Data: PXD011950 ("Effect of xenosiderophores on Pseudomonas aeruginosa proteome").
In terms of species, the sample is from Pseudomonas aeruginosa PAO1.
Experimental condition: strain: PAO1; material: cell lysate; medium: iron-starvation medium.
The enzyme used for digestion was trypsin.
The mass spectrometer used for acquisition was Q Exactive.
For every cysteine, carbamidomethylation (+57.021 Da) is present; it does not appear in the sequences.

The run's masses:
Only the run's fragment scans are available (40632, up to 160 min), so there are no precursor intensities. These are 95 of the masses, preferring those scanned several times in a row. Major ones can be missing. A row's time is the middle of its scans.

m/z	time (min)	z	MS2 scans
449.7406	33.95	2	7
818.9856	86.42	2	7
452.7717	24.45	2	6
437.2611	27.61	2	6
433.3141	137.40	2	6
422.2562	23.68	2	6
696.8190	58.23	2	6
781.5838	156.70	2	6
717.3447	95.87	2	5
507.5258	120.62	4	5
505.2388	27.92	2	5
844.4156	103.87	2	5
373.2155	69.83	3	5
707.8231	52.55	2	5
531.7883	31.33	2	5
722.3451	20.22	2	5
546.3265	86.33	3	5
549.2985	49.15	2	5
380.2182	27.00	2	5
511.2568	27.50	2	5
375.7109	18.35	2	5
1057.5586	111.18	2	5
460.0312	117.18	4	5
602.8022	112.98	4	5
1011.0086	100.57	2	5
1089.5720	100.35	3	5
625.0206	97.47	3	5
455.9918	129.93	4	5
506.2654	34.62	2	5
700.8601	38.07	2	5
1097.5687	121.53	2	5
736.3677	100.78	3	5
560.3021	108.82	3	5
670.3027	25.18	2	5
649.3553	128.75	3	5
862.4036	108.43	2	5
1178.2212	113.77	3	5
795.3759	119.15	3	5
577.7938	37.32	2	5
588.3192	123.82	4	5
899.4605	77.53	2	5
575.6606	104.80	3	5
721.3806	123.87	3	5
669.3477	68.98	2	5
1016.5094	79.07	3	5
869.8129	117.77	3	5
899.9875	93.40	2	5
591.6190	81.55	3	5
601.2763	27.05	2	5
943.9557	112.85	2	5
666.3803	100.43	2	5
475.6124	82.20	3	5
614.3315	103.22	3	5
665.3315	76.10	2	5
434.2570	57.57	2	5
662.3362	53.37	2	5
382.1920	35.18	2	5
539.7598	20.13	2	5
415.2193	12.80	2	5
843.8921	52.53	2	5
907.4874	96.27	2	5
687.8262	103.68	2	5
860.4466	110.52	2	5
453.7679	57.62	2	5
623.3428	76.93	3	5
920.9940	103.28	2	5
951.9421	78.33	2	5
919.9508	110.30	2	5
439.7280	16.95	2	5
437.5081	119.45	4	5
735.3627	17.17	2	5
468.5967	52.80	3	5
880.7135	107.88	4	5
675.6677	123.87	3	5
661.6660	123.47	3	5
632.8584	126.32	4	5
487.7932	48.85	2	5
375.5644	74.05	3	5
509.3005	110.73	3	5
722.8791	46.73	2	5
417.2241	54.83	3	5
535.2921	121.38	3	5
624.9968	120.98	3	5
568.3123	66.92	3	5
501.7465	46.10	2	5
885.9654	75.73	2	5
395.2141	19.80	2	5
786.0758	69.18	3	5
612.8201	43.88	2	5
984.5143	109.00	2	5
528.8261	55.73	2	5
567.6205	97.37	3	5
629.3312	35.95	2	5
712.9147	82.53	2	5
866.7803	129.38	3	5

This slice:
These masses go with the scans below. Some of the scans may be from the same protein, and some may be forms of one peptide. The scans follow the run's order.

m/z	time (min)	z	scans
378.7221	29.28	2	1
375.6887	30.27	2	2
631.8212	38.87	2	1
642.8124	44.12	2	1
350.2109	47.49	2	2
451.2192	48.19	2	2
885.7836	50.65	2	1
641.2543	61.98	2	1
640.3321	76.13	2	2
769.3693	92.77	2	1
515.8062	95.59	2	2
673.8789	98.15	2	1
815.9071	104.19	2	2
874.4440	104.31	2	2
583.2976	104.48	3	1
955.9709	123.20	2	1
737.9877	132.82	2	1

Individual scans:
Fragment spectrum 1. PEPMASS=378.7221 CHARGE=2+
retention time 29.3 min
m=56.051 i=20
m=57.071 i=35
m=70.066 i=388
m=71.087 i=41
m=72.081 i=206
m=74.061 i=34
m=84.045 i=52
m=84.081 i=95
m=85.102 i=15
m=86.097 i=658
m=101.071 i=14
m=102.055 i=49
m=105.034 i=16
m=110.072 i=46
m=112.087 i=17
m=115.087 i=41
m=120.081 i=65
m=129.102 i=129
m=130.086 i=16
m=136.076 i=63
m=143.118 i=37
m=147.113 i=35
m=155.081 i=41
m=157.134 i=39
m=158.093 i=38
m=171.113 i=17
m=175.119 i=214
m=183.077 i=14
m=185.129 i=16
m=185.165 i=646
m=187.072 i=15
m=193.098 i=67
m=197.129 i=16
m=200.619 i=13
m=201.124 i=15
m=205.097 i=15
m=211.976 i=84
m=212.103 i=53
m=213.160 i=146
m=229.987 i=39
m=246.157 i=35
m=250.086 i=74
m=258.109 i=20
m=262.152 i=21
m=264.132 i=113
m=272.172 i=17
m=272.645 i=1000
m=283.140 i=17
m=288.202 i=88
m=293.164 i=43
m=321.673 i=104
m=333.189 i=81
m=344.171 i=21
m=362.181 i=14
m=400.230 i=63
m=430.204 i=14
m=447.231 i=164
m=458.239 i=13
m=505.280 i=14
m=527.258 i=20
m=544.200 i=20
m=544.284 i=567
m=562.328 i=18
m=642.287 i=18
Matched peaks: 70.066 imm(P), 72.081 imm(V), 86.097 imm(L/I), 112.087 imm(R-17), 158.093 y1-17, 175.119 y1, 185.165 a2, 197.129 int(VP), 212.103 int(PN), 213.160 b2, 262.152 y2, 264.132 y5-17^2, 272.645 y5^2, 283.140 int(PNA), 333.189 y3, 430.204 y4-17, 447.231 y4, 527.258 y5-17, 544.284 y5
Leading candidate: LVPNASR
Chance of being right: 99%
From: 2-heptyl-3-hydroxy-4(1H)-quinolone synthase (pqsH, Q9I0Q0)

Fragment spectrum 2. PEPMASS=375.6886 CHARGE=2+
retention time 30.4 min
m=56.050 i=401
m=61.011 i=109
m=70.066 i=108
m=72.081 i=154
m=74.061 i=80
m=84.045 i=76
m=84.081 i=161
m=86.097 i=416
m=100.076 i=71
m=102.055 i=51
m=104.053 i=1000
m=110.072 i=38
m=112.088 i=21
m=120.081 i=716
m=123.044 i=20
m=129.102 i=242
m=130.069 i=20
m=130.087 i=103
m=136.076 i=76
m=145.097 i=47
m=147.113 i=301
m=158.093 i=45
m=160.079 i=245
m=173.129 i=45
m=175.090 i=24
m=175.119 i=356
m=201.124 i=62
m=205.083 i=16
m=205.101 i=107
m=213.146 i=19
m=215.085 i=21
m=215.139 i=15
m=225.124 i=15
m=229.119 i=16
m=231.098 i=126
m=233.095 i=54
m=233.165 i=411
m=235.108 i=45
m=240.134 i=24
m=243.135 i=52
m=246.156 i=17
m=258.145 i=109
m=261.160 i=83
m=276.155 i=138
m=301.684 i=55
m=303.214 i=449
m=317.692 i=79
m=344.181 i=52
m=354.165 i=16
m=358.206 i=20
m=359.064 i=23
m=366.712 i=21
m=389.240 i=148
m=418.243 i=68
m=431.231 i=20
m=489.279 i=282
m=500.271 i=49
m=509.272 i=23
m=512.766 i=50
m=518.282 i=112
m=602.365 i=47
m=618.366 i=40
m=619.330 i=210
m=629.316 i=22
Matched peaks: none
Leading candidate: not identified

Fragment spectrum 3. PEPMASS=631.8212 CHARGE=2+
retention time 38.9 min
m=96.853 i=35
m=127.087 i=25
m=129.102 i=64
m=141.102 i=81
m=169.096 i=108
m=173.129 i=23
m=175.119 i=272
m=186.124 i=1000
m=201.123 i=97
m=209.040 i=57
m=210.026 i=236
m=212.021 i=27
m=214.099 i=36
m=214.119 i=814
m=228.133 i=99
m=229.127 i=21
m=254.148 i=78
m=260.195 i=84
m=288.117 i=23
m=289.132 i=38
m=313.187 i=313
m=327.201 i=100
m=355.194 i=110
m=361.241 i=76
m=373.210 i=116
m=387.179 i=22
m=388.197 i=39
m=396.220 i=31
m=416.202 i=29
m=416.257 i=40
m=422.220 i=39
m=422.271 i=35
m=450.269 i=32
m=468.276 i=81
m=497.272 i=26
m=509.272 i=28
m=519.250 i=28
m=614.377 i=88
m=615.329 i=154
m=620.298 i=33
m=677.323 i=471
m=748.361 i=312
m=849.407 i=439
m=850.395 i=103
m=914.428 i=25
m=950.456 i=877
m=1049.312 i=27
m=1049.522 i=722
Matched peaks: 173.129 int(VT-28), 175.119 y1, 186.124 a2, 201.123 int(VT), 214.119 b2, 313.187 b3, 373.210 int(VTTA), 396.220 b4-18, 416.202 y8-18^2, 497.272 b5-18, 519.250 y4, 620.298 y5, 677.323 y6, 748.361 y7, 849.407 y8, 950.456 y9, 1049.522 y10
Leading candidate: NVVTTAGTTNER
Chance of being right: 99%
From: Probable binding protein component of ABC transporter (PA5082, Q9HUA1)

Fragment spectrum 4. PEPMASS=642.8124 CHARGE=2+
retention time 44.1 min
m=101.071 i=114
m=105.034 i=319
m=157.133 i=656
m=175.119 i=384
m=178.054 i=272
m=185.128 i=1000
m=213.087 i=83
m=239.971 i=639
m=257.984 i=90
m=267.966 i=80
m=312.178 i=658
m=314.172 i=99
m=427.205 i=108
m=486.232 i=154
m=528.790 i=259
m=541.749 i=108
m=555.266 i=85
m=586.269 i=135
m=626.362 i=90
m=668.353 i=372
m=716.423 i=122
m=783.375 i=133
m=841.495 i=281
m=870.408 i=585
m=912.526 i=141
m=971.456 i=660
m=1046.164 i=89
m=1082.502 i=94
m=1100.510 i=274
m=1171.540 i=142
Matched peaks: 101.071 imm(Q), 157.133 a2, 175.119 y1, 185.128 b2, 312.178 y2, 314.172 b3, 427.205 y3, 486.232 y8^2, 541.749 y9-18^2, 555.266 y4, 586.269 y10^2, 668.353 y5, 783.375 y6, 870.408 y7, 971.456 y8, 1171.540 y10
Leading candidate: LAETSDLQDHR
Chance of being right: 99%
From: Putative beta-barrel assembly-enhancing protease (PA1005, Q9I4W8)

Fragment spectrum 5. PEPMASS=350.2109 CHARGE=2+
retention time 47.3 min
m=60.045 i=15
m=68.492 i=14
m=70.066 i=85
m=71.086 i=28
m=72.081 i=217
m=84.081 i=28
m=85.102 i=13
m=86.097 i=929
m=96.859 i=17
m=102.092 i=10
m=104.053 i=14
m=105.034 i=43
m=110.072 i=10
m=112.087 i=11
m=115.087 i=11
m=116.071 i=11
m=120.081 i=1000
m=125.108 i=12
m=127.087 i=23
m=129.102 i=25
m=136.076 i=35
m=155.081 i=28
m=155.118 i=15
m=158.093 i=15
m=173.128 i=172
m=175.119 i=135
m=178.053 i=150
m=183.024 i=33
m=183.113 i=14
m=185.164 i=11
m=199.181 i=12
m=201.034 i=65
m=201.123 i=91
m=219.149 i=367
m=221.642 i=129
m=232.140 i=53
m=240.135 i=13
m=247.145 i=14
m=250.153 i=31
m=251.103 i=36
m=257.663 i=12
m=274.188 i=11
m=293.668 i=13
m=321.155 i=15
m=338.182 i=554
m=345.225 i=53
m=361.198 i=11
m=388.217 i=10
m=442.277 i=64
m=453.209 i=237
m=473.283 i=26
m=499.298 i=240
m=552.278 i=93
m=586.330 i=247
Matched peaks: 60.045 imm(S), 70.066 imm(P), 86.097 imm(L/I), 112.087 imm(R-17), 127.087 int(GP-28), 155.081 int(GP), 158.093 y1-17, 173.128 a2, 175.119 y1, 183.113 b2-18, 201.123 b2, 221.642 y4^2, 232.140 y2, 240.135 b3-18, 250.153 y5^2, 293.668 y6^2, 345.225 y3, 442.277 y4, 499.298 y5, 586.330 y6
Leading candidate: LSGPLGR
Chance of being right: 99%
From: Outer-membrane lipoprotein LolB (lolB, P42812)

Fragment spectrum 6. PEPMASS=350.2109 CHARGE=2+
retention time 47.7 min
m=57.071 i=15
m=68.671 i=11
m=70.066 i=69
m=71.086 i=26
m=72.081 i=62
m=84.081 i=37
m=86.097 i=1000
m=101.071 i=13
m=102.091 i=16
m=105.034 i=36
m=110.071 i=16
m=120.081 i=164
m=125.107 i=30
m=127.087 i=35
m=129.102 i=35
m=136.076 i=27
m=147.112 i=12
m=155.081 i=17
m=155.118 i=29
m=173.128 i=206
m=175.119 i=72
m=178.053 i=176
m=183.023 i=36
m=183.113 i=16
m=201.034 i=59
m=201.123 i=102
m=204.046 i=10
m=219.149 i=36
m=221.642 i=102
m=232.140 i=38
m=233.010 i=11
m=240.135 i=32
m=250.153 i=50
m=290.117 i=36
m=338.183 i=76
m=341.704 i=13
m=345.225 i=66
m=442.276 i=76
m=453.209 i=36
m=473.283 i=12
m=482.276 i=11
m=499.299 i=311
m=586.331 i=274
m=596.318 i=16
Same precursor as scan 5 and at about the same time. The peaks in common include scan 5's y1, y2, y3, y4, y4^2, y5, y5^2 and y6.
Matched peaks: 70.066 imm(P), 86.097 imm(L/I), 127.087 int(GP-28), 155.081 int(GP), 173.128 a2, 175.119 y1, 183.113 b2-18, 201.123 b2, 221.642 y4^2, 232.140 y2, 240.135 b3-18, 250.153 y5^2, 345.225 y3, 442.276 y4, 482.276 y5-17, 499.299 y5, 586.331 y6
Leading candidate: LSGPLGR
Chance of being right: 99%
From: Outer-membrane lipoprotein LolB (lolB, P42812)

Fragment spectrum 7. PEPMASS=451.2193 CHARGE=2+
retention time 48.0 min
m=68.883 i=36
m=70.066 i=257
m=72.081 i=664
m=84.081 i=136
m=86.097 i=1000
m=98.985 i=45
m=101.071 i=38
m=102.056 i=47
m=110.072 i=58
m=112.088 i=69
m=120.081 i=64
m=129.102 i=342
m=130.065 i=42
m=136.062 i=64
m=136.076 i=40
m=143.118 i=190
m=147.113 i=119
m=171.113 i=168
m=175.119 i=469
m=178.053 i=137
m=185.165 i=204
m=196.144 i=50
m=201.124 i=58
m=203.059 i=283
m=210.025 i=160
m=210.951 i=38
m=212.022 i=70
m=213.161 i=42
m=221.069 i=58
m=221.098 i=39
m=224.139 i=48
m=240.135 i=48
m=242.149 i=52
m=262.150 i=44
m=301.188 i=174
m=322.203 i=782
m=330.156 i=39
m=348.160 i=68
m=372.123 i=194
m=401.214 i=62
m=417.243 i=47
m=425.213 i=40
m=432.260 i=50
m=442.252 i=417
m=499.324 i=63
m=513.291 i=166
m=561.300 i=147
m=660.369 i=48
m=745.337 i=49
Matched peaks: none
Leading candidate: no reliable match

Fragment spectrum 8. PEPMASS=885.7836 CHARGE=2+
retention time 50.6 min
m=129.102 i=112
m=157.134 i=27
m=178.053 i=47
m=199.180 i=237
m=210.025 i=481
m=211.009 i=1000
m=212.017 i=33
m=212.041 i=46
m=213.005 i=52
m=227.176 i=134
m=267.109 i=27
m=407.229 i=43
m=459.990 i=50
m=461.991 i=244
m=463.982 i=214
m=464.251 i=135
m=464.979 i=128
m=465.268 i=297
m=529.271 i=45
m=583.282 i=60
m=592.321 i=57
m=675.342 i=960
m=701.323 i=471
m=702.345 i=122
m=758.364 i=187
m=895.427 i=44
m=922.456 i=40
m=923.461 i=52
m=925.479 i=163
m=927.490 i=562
Matched peaks: none
Leading candidate: none found

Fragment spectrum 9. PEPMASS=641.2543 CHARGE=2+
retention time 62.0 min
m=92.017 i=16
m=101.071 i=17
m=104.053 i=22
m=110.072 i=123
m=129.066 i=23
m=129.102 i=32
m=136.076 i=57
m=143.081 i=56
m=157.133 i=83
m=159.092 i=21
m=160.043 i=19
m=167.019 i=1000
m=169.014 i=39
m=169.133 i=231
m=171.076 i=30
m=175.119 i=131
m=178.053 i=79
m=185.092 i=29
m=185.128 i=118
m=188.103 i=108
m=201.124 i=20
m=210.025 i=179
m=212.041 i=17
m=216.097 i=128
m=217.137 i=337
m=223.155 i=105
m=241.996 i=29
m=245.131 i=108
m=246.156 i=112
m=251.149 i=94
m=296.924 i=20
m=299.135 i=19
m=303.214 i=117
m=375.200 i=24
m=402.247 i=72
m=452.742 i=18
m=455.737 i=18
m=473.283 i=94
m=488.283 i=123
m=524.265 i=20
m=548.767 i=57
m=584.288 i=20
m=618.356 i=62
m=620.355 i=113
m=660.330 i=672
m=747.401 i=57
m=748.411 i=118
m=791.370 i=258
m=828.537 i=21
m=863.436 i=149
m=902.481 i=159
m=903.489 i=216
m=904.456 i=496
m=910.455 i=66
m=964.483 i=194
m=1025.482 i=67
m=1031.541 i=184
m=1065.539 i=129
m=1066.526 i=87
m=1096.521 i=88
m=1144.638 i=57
Matched peaks: none
Leading candidate: no confident match
A peptide near this m/z would explain some peaks: NTTTDQFAGVAR (2+), giving 175.119 y1, 216.097 b2, 246.156 y2, 402.247 y4, 473.283 y5, 620.355 y6, 748.411 y7, 863.436 y8, 964.483 y9, 1065.539 y10

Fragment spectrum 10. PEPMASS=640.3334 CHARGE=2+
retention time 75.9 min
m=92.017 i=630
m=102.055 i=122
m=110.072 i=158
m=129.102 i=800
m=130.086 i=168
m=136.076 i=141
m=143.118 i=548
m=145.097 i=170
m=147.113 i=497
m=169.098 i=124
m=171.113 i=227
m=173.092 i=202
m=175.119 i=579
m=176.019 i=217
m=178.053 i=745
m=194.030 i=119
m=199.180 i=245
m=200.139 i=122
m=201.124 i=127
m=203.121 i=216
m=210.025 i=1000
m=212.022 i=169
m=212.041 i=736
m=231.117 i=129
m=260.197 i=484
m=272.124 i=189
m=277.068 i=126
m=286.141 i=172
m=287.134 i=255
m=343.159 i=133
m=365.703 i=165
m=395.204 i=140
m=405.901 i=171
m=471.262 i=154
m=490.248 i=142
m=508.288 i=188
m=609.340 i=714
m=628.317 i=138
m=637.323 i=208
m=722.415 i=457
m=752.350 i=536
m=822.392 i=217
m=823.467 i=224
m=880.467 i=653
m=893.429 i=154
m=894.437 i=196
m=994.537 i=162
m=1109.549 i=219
Matched peaks: 136.076 imm(Y), 143.118 a2, 171.113 b2, 175.119 y1, 286.141 b3, 395.204 y3, 508.288 y4, 609.340 y5, 722.415 y6, 823.467 y7, 994.537 y9, 1109.549 y10
Leading candidate: VADNGTITLGYR
Chance of being right: 99%
From: Probable binding protein component of ABC transporter (PA5082, Q9HUA1)

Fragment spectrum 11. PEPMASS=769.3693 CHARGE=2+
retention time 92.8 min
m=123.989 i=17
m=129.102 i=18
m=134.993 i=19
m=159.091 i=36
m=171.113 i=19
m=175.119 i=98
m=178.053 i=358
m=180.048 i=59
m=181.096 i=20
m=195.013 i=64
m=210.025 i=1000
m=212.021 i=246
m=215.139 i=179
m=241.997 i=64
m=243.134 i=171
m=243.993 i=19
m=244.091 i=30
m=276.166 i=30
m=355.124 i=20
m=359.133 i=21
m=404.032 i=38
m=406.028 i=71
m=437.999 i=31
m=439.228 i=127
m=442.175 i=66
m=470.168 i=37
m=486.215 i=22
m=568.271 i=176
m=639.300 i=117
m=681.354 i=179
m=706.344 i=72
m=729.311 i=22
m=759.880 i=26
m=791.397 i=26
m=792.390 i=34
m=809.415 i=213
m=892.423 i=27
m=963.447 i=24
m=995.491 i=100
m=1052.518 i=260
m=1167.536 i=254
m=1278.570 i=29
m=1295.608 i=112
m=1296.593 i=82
Matched peaks: 159.091 imm(W), 175.119 y1, 215.139 a2, 243.134 b2, 244.091 int(QD), 276.166 y2, 359.133 int(DGW), 439.228 y3, 486.215 b4, 568.271 y4, 639.300 y10-18^2, 681.354 y5, 729.311 b6, 791.397 y6-18, 792.390 y6-17, 809.415 y6, 995.491 y7, 1052.518 y8, 1167.536 y9, 1278.570 y10-17, 1295.608 y10
Leading candidate: LEQDGWQIEYTR
Chance of being right: 99%
From: Outer-membrane lipoprotein LolB (lolB, P42812)

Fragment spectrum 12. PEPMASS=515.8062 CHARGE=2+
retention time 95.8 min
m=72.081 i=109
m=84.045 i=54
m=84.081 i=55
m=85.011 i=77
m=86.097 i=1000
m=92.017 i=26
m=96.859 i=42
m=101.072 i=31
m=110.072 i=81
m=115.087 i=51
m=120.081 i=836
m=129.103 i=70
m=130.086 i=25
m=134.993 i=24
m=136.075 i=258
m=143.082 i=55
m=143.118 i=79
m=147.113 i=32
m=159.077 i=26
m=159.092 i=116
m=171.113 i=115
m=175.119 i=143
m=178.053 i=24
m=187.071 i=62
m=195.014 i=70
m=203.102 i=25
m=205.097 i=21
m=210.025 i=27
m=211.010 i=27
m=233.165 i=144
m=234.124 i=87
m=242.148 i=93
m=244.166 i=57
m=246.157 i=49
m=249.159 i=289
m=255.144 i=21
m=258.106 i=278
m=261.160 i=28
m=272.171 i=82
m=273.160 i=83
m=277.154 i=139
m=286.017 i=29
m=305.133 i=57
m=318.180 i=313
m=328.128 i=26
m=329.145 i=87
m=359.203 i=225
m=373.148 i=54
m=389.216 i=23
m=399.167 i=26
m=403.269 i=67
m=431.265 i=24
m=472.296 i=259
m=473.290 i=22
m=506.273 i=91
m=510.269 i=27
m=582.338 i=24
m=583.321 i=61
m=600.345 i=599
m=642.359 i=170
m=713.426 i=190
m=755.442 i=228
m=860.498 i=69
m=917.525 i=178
Matched peaks: 84.045 imm(Q-17), 86.097 imm(L/I), 101.072 imm(Q), 120.081 imm(F), 143.118 a2, 171.113 b2, 175.119 y1, 205.097 int(GF), 233.165 int(FI-28), 242.148 int(IQ), 255.144 y2-17, 261.160 int(FI), 272.171 y2, 318.180 b3, 359.203 y3, 389.216 int(FIQ), 403.269 a4, 431.265 b4, 582.338 y5-18, 583.321 y5-17, 600.345 y5, 713.426 y6, 860.498 y7, 917.525 y8
Leading candidate: LGFIQISPR
Chance of being right: 99%
From: 2-heptyl-3-hydroxy-4(1H)-quinolone synthase (pqsH, Q9I0Q0)

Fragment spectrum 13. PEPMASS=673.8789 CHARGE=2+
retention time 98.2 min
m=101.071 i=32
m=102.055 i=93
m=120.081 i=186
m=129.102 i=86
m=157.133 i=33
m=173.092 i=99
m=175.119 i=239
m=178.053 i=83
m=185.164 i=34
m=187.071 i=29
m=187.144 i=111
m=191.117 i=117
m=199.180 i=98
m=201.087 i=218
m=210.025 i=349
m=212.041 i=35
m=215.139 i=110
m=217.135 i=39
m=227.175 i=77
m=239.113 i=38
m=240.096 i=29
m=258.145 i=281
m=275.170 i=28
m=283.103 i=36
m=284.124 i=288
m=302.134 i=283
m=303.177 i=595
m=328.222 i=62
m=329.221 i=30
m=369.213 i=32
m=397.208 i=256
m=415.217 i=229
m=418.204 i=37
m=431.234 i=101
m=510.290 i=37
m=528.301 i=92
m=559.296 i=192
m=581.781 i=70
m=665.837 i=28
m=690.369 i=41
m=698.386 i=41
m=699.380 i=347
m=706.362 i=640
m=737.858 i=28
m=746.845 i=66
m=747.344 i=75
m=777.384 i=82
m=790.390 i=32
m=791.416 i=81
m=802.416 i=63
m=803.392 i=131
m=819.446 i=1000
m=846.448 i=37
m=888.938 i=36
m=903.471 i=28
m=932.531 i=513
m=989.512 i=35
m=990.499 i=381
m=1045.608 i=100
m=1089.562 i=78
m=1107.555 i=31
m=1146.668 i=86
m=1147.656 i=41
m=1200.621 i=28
Matched peaks: 101.071 imm(Q), 102.055 imm(E), 120.081 imm(F), 173.092 a2, 175.119 y1, 187.144 int(TL-28), 199.180 int(LI-28), 201.087 b2, 215.139 int(TL), 227.175 int(LI), 284.124 b3-18, 302.134 b3, 303.177 y2, 328.222 int(TLI), 397.208 b4-18, 415.217 b4, 431.234 y3, 510.290 b5-18, 528.301 b5, 559.296 y4, 706.362 y5, 802.416 y6-17, 819.446 y6, 932.531 y7, 1045.608 y8, 1146.668 y9
Leading candidate: AETLILFQQQR
Chance of being right: 90%
From: 2-heptyl-3-hydroxy-4(1H)-quinolone synthase (pqsH, Q9I0Q0)

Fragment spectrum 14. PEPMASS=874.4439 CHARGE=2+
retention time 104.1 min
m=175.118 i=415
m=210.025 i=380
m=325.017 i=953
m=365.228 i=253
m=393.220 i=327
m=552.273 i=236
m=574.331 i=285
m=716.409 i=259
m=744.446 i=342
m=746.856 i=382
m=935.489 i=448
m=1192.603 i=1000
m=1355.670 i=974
Matched peaks: 175.118 y1, 365.228 a4, 393.220 b4, 552.273 y11-18^2, 574.331 y6, 744.446 y8, 746.856 y14^2, 1192.603 y12, 1355.670 y13
Leading candidate: LAAHYADFDGIGASIAR
Chance of being right: 90%
From: 2-heptyl-3-hydroxy-4(1H)-quinolone synthase (pqsH, Q9I0Q0)

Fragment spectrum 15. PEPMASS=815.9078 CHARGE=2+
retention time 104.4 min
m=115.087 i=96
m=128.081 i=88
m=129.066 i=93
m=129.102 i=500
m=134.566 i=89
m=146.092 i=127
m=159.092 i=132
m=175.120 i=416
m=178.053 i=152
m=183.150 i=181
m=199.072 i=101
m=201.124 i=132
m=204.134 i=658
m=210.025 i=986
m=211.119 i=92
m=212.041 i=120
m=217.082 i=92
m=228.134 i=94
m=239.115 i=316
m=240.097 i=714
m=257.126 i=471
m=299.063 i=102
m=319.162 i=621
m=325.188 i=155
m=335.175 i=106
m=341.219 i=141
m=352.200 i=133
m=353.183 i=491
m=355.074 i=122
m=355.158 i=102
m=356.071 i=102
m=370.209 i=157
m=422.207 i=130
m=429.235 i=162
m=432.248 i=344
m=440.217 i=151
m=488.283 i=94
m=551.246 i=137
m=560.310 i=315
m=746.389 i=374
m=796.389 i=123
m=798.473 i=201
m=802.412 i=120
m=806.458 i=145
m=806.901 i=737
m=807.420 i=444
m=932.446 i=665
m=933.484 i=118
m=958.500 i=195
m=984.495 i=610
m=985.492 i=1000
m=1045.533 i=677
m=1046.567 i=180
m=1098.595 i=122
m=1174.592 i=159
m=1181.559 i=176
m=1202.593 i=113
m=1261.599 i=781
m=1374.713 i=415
Matched peaks: 129.102 y1-18, 159.092 imm(W), 199.072 int(SE-18), 201.124 int(LS), 204.134 y2, 217.082 int(SE), 239.115 b2-18, 240.097 b2-17, 257.126 b2, 319.162 y3, 352.200 b3-18, 353.183 b3-17, 370.209 b3, 432.248 y4, 440.217 b4-17, 560.310 y5, 746.389 y6, 796.389 b7-18, 806.901 prec-18^2, 932.446 y8, 1045.533 y9, 1174.592 y10, 1181.559 b10-18, 1261.599 y11, 1374.713 y12
Leading candidate: QQLSELDAWQIDGK
Chance of being right: 99%
From: Outer-membrane lipoprotein LolB (lolB, P42812)

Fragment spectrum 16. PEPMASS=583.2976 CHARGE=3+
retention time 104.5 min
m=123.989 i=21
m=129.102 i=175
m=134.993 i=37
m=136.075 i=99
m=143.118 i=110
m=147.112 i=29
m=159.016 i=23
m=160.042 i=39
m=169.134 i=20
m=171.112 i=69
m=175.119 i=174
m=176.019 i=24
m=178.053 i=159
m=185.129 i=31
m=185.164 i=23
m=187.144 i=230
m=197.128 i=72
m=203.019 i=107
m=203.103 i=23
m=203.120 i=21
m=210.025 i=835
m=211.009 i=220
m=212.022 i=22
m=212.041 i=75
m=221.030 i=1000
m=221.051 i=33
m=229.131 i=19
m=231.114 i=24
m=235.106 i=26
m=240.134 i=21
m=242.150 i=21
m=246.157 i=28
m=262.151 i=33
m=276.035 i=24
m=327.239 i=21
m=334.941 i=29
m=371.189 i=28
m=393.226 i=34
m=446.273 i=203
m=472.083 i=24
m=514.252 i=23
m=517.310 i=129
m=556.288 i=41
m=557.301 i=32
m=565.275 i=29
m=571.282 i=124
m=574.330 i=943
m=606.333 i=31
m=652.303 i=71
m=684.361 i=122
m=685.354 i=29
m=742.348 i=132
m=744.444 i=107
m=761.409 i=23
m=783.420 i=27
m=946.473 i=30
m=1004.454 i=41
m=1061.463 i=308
Same neutral mass as scan 14, in a different charge state and at about the same time. Shared peaks include scan 14's b4, y1, y6 and y8.
Matched peaks: 136.075 imm(Y), 175.119 y1, 185.129 b2, 229.131 y2-17, 242.150 int(IGA), 246.157 y2, 393.226 b4, 446.273 y4, 517.310 y5, 556.288 b5, 557.301 y6-17, 574.330 y6, 742.348 b7, 744.444 y8, 1004.454 b9, 1061.463 b10
Leading candidate: LAAHYADFDGIGASIAR
Chance of being right: 99%
From: 2-heptyl-3-hydroxy-4(1H)-quinolone synthase (pqsH, Q9I0Q0)

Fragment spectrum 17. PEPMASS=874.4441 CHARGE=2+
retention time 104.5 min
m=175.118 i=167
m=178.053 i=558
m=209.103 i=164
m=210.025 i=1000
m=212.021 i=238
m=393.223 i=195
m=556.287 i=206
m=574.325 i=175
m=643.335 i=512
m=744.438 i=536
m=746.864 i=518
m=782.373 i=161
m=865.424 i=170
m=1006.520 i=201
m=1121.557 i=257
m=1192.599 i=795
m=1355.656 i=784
The same precursor as scan 14 and at about the same time. Shared peaks include scan 14's b4, y1, y6, y8, y12, y13 and y14^2.
Matched peaks: 175.118 y1, 209.103 int(AH), 393.223 b4, 556.287 b5, 574.325 y6, 744.438 y8, 746.864 y14^2, 782.373 y15^2, 865.424 prec-18^2, 1006.520 y10, 1121.557 y11, 1192.599 y12, 1355.656 y13
Leading candidate: LAAHYADFDGIGASIAR
Chance of being right: 99%
From: 2-heptyl-3-hydroxy-4(1H)-quinolone synthase (pqsH, Q9I0Q0)

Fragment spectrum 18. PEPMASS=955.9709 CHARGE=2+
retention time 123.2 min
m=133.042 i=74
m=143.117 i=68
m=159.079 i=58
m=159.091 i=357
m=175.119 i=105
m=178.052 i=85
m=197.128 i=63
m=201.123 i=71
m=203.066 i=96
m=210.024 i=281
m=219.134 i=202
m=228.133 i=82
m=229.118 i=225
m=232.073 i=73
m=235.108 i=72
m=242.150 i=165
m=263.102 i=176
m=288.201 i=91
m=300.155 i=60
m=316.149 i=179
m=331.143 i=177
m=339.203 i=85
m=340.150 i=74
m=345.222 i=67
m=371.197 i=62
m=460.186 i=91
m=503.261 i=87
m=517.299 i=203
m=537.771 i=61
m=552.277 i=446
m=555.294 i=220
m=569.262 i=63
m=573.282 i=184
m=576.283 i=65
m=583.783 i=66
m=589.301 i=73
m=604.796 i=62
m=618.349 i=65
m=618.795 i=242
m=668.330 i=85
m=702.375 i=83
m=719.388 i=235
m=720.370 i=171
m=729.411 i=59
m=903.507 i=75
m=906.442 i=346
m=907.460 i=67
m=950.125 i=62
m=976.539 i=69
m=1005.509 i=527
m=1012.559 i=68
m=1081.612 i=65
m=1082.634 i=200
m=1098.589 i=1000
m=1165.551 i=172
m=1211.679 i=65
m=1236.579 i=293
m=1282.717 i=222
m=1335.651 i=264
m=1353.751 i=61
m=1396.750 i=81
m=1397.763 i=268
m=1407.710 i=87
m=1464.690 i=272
Matched peaks: 133.042 imm(C(cam)), 159.091 imm(W), 197.128 b2-18, 201.123 y2-18, 219.134 y2, 300.155 int(AVE), 316.149 y3-18, 331.143 int(VCA), 460.186 int(CAVE), 503.261 b9^2, 552.277 b5, 576.283 y5, 618.795 b11^2, 668.330 b12^2, 720.370 b7, 906.442 b8, 1005.509 b9, 1165.551 b10, 1236.579 b11, 1335.651 b12, 1464.690 b13
Leading candidate: LTAHEPAWVCAVELDSL
Chance of being right: 99%
From: HutD family protein (PA5104, Q9HU79)

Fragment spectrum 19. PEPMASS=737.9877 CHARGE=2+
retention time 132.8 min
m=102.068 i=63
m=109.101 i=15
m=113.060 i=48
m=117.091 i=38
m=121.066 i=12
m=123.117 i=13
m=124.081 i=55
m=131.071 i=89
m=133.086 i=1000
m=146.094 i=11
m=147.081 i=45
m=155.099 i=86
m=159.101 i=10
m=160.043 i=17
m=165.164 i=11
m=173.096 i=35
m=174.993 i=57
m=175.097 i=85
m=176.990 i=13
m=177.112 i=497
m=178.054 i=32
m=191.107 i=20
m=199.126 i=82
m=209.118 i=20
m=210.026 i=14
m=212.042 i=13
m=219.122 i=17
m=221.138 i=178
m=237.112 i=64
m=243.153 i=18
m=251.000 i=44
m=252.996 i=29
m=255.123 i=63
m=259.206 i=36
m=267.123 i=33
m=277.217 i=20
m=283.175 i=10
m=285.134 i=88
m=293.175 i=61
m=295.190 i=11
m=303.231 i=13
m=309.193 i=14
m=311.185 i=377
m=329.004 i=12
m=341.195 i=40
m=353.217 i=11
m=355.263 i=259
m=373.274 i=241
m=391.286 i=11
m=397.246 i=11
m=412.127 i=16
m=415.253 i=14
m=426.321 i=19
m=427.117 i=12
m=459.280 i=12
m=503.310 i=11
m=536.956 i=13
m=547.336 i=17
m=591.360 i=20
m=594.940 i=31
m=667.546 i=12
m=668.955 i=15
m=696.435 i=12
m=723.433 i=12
Matched peaks: none
Leading candidate: no reliable match

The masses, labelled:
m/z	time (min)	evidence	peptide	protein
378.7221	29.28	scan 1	LVPNASR	pqsH
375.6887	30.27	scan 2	unknown	-
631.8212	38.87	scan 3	NVVTTAGTTNER	Probable binding protein component of ABC transporter (Q9HUA1)
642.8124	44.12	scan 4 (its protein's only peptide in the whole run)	LAETSDLQDHR	Putative beta-barrel assembly-enhancing protease (Q9I4W8) (rests on one peptide)
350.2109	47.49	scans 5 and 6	LSGPLGR	lolB
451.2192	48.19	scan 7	unknown	-
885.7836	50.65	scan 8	unknown	-
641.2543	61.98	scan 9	unknown	-
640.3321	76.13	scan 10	VADNGTITLGYR	Probable binding protein component of ABC transporter (Q9HUA1)
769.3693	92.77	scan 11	LEQDGWQIEYTR	lolB
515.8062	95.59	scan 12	LGFIQISPR	pqsH
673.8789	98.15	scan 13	AETLILFQQQR	pqsH
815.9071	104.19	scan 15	QQLSELDAWQIDGK	lolB
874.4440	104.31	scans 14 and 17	LAAHYADFDGIGASIAR	pqsH
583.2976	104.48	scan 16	LAAHYADFDGIGASIAR	pqsH
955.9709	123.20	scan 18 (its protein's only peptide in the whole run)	LTAHEPAWVCAVELDSL	HutD family protein (Q9HU79) (rests on one peptide)
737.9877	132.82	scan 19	unknown	-

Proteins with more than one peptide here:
- Scans 1, 12, 13, 14, 16 and 17: 4 peptides of 2-heptyl-3-hydroxy-4(1H)-quinolone synthase (pqsH, Q9I0Q0). These scans cover residues 199-207, 234-250, 314-324 and 359-365 of its 382 residues.
- Scans 3 and 10: 2 peptides of Probable binding protein component of ABC transporter (PA5082, Q9HUA1). These scans cover residues 32-43 and 152-163 of its 299 residues.
- Scans 5, 6, 11 and 15: 3 peptides of Outer-membrane lipoprotein LolB (lolB, P42812). These scans cover residues 41-54, 81-87 and 158-169 of its 205 residues.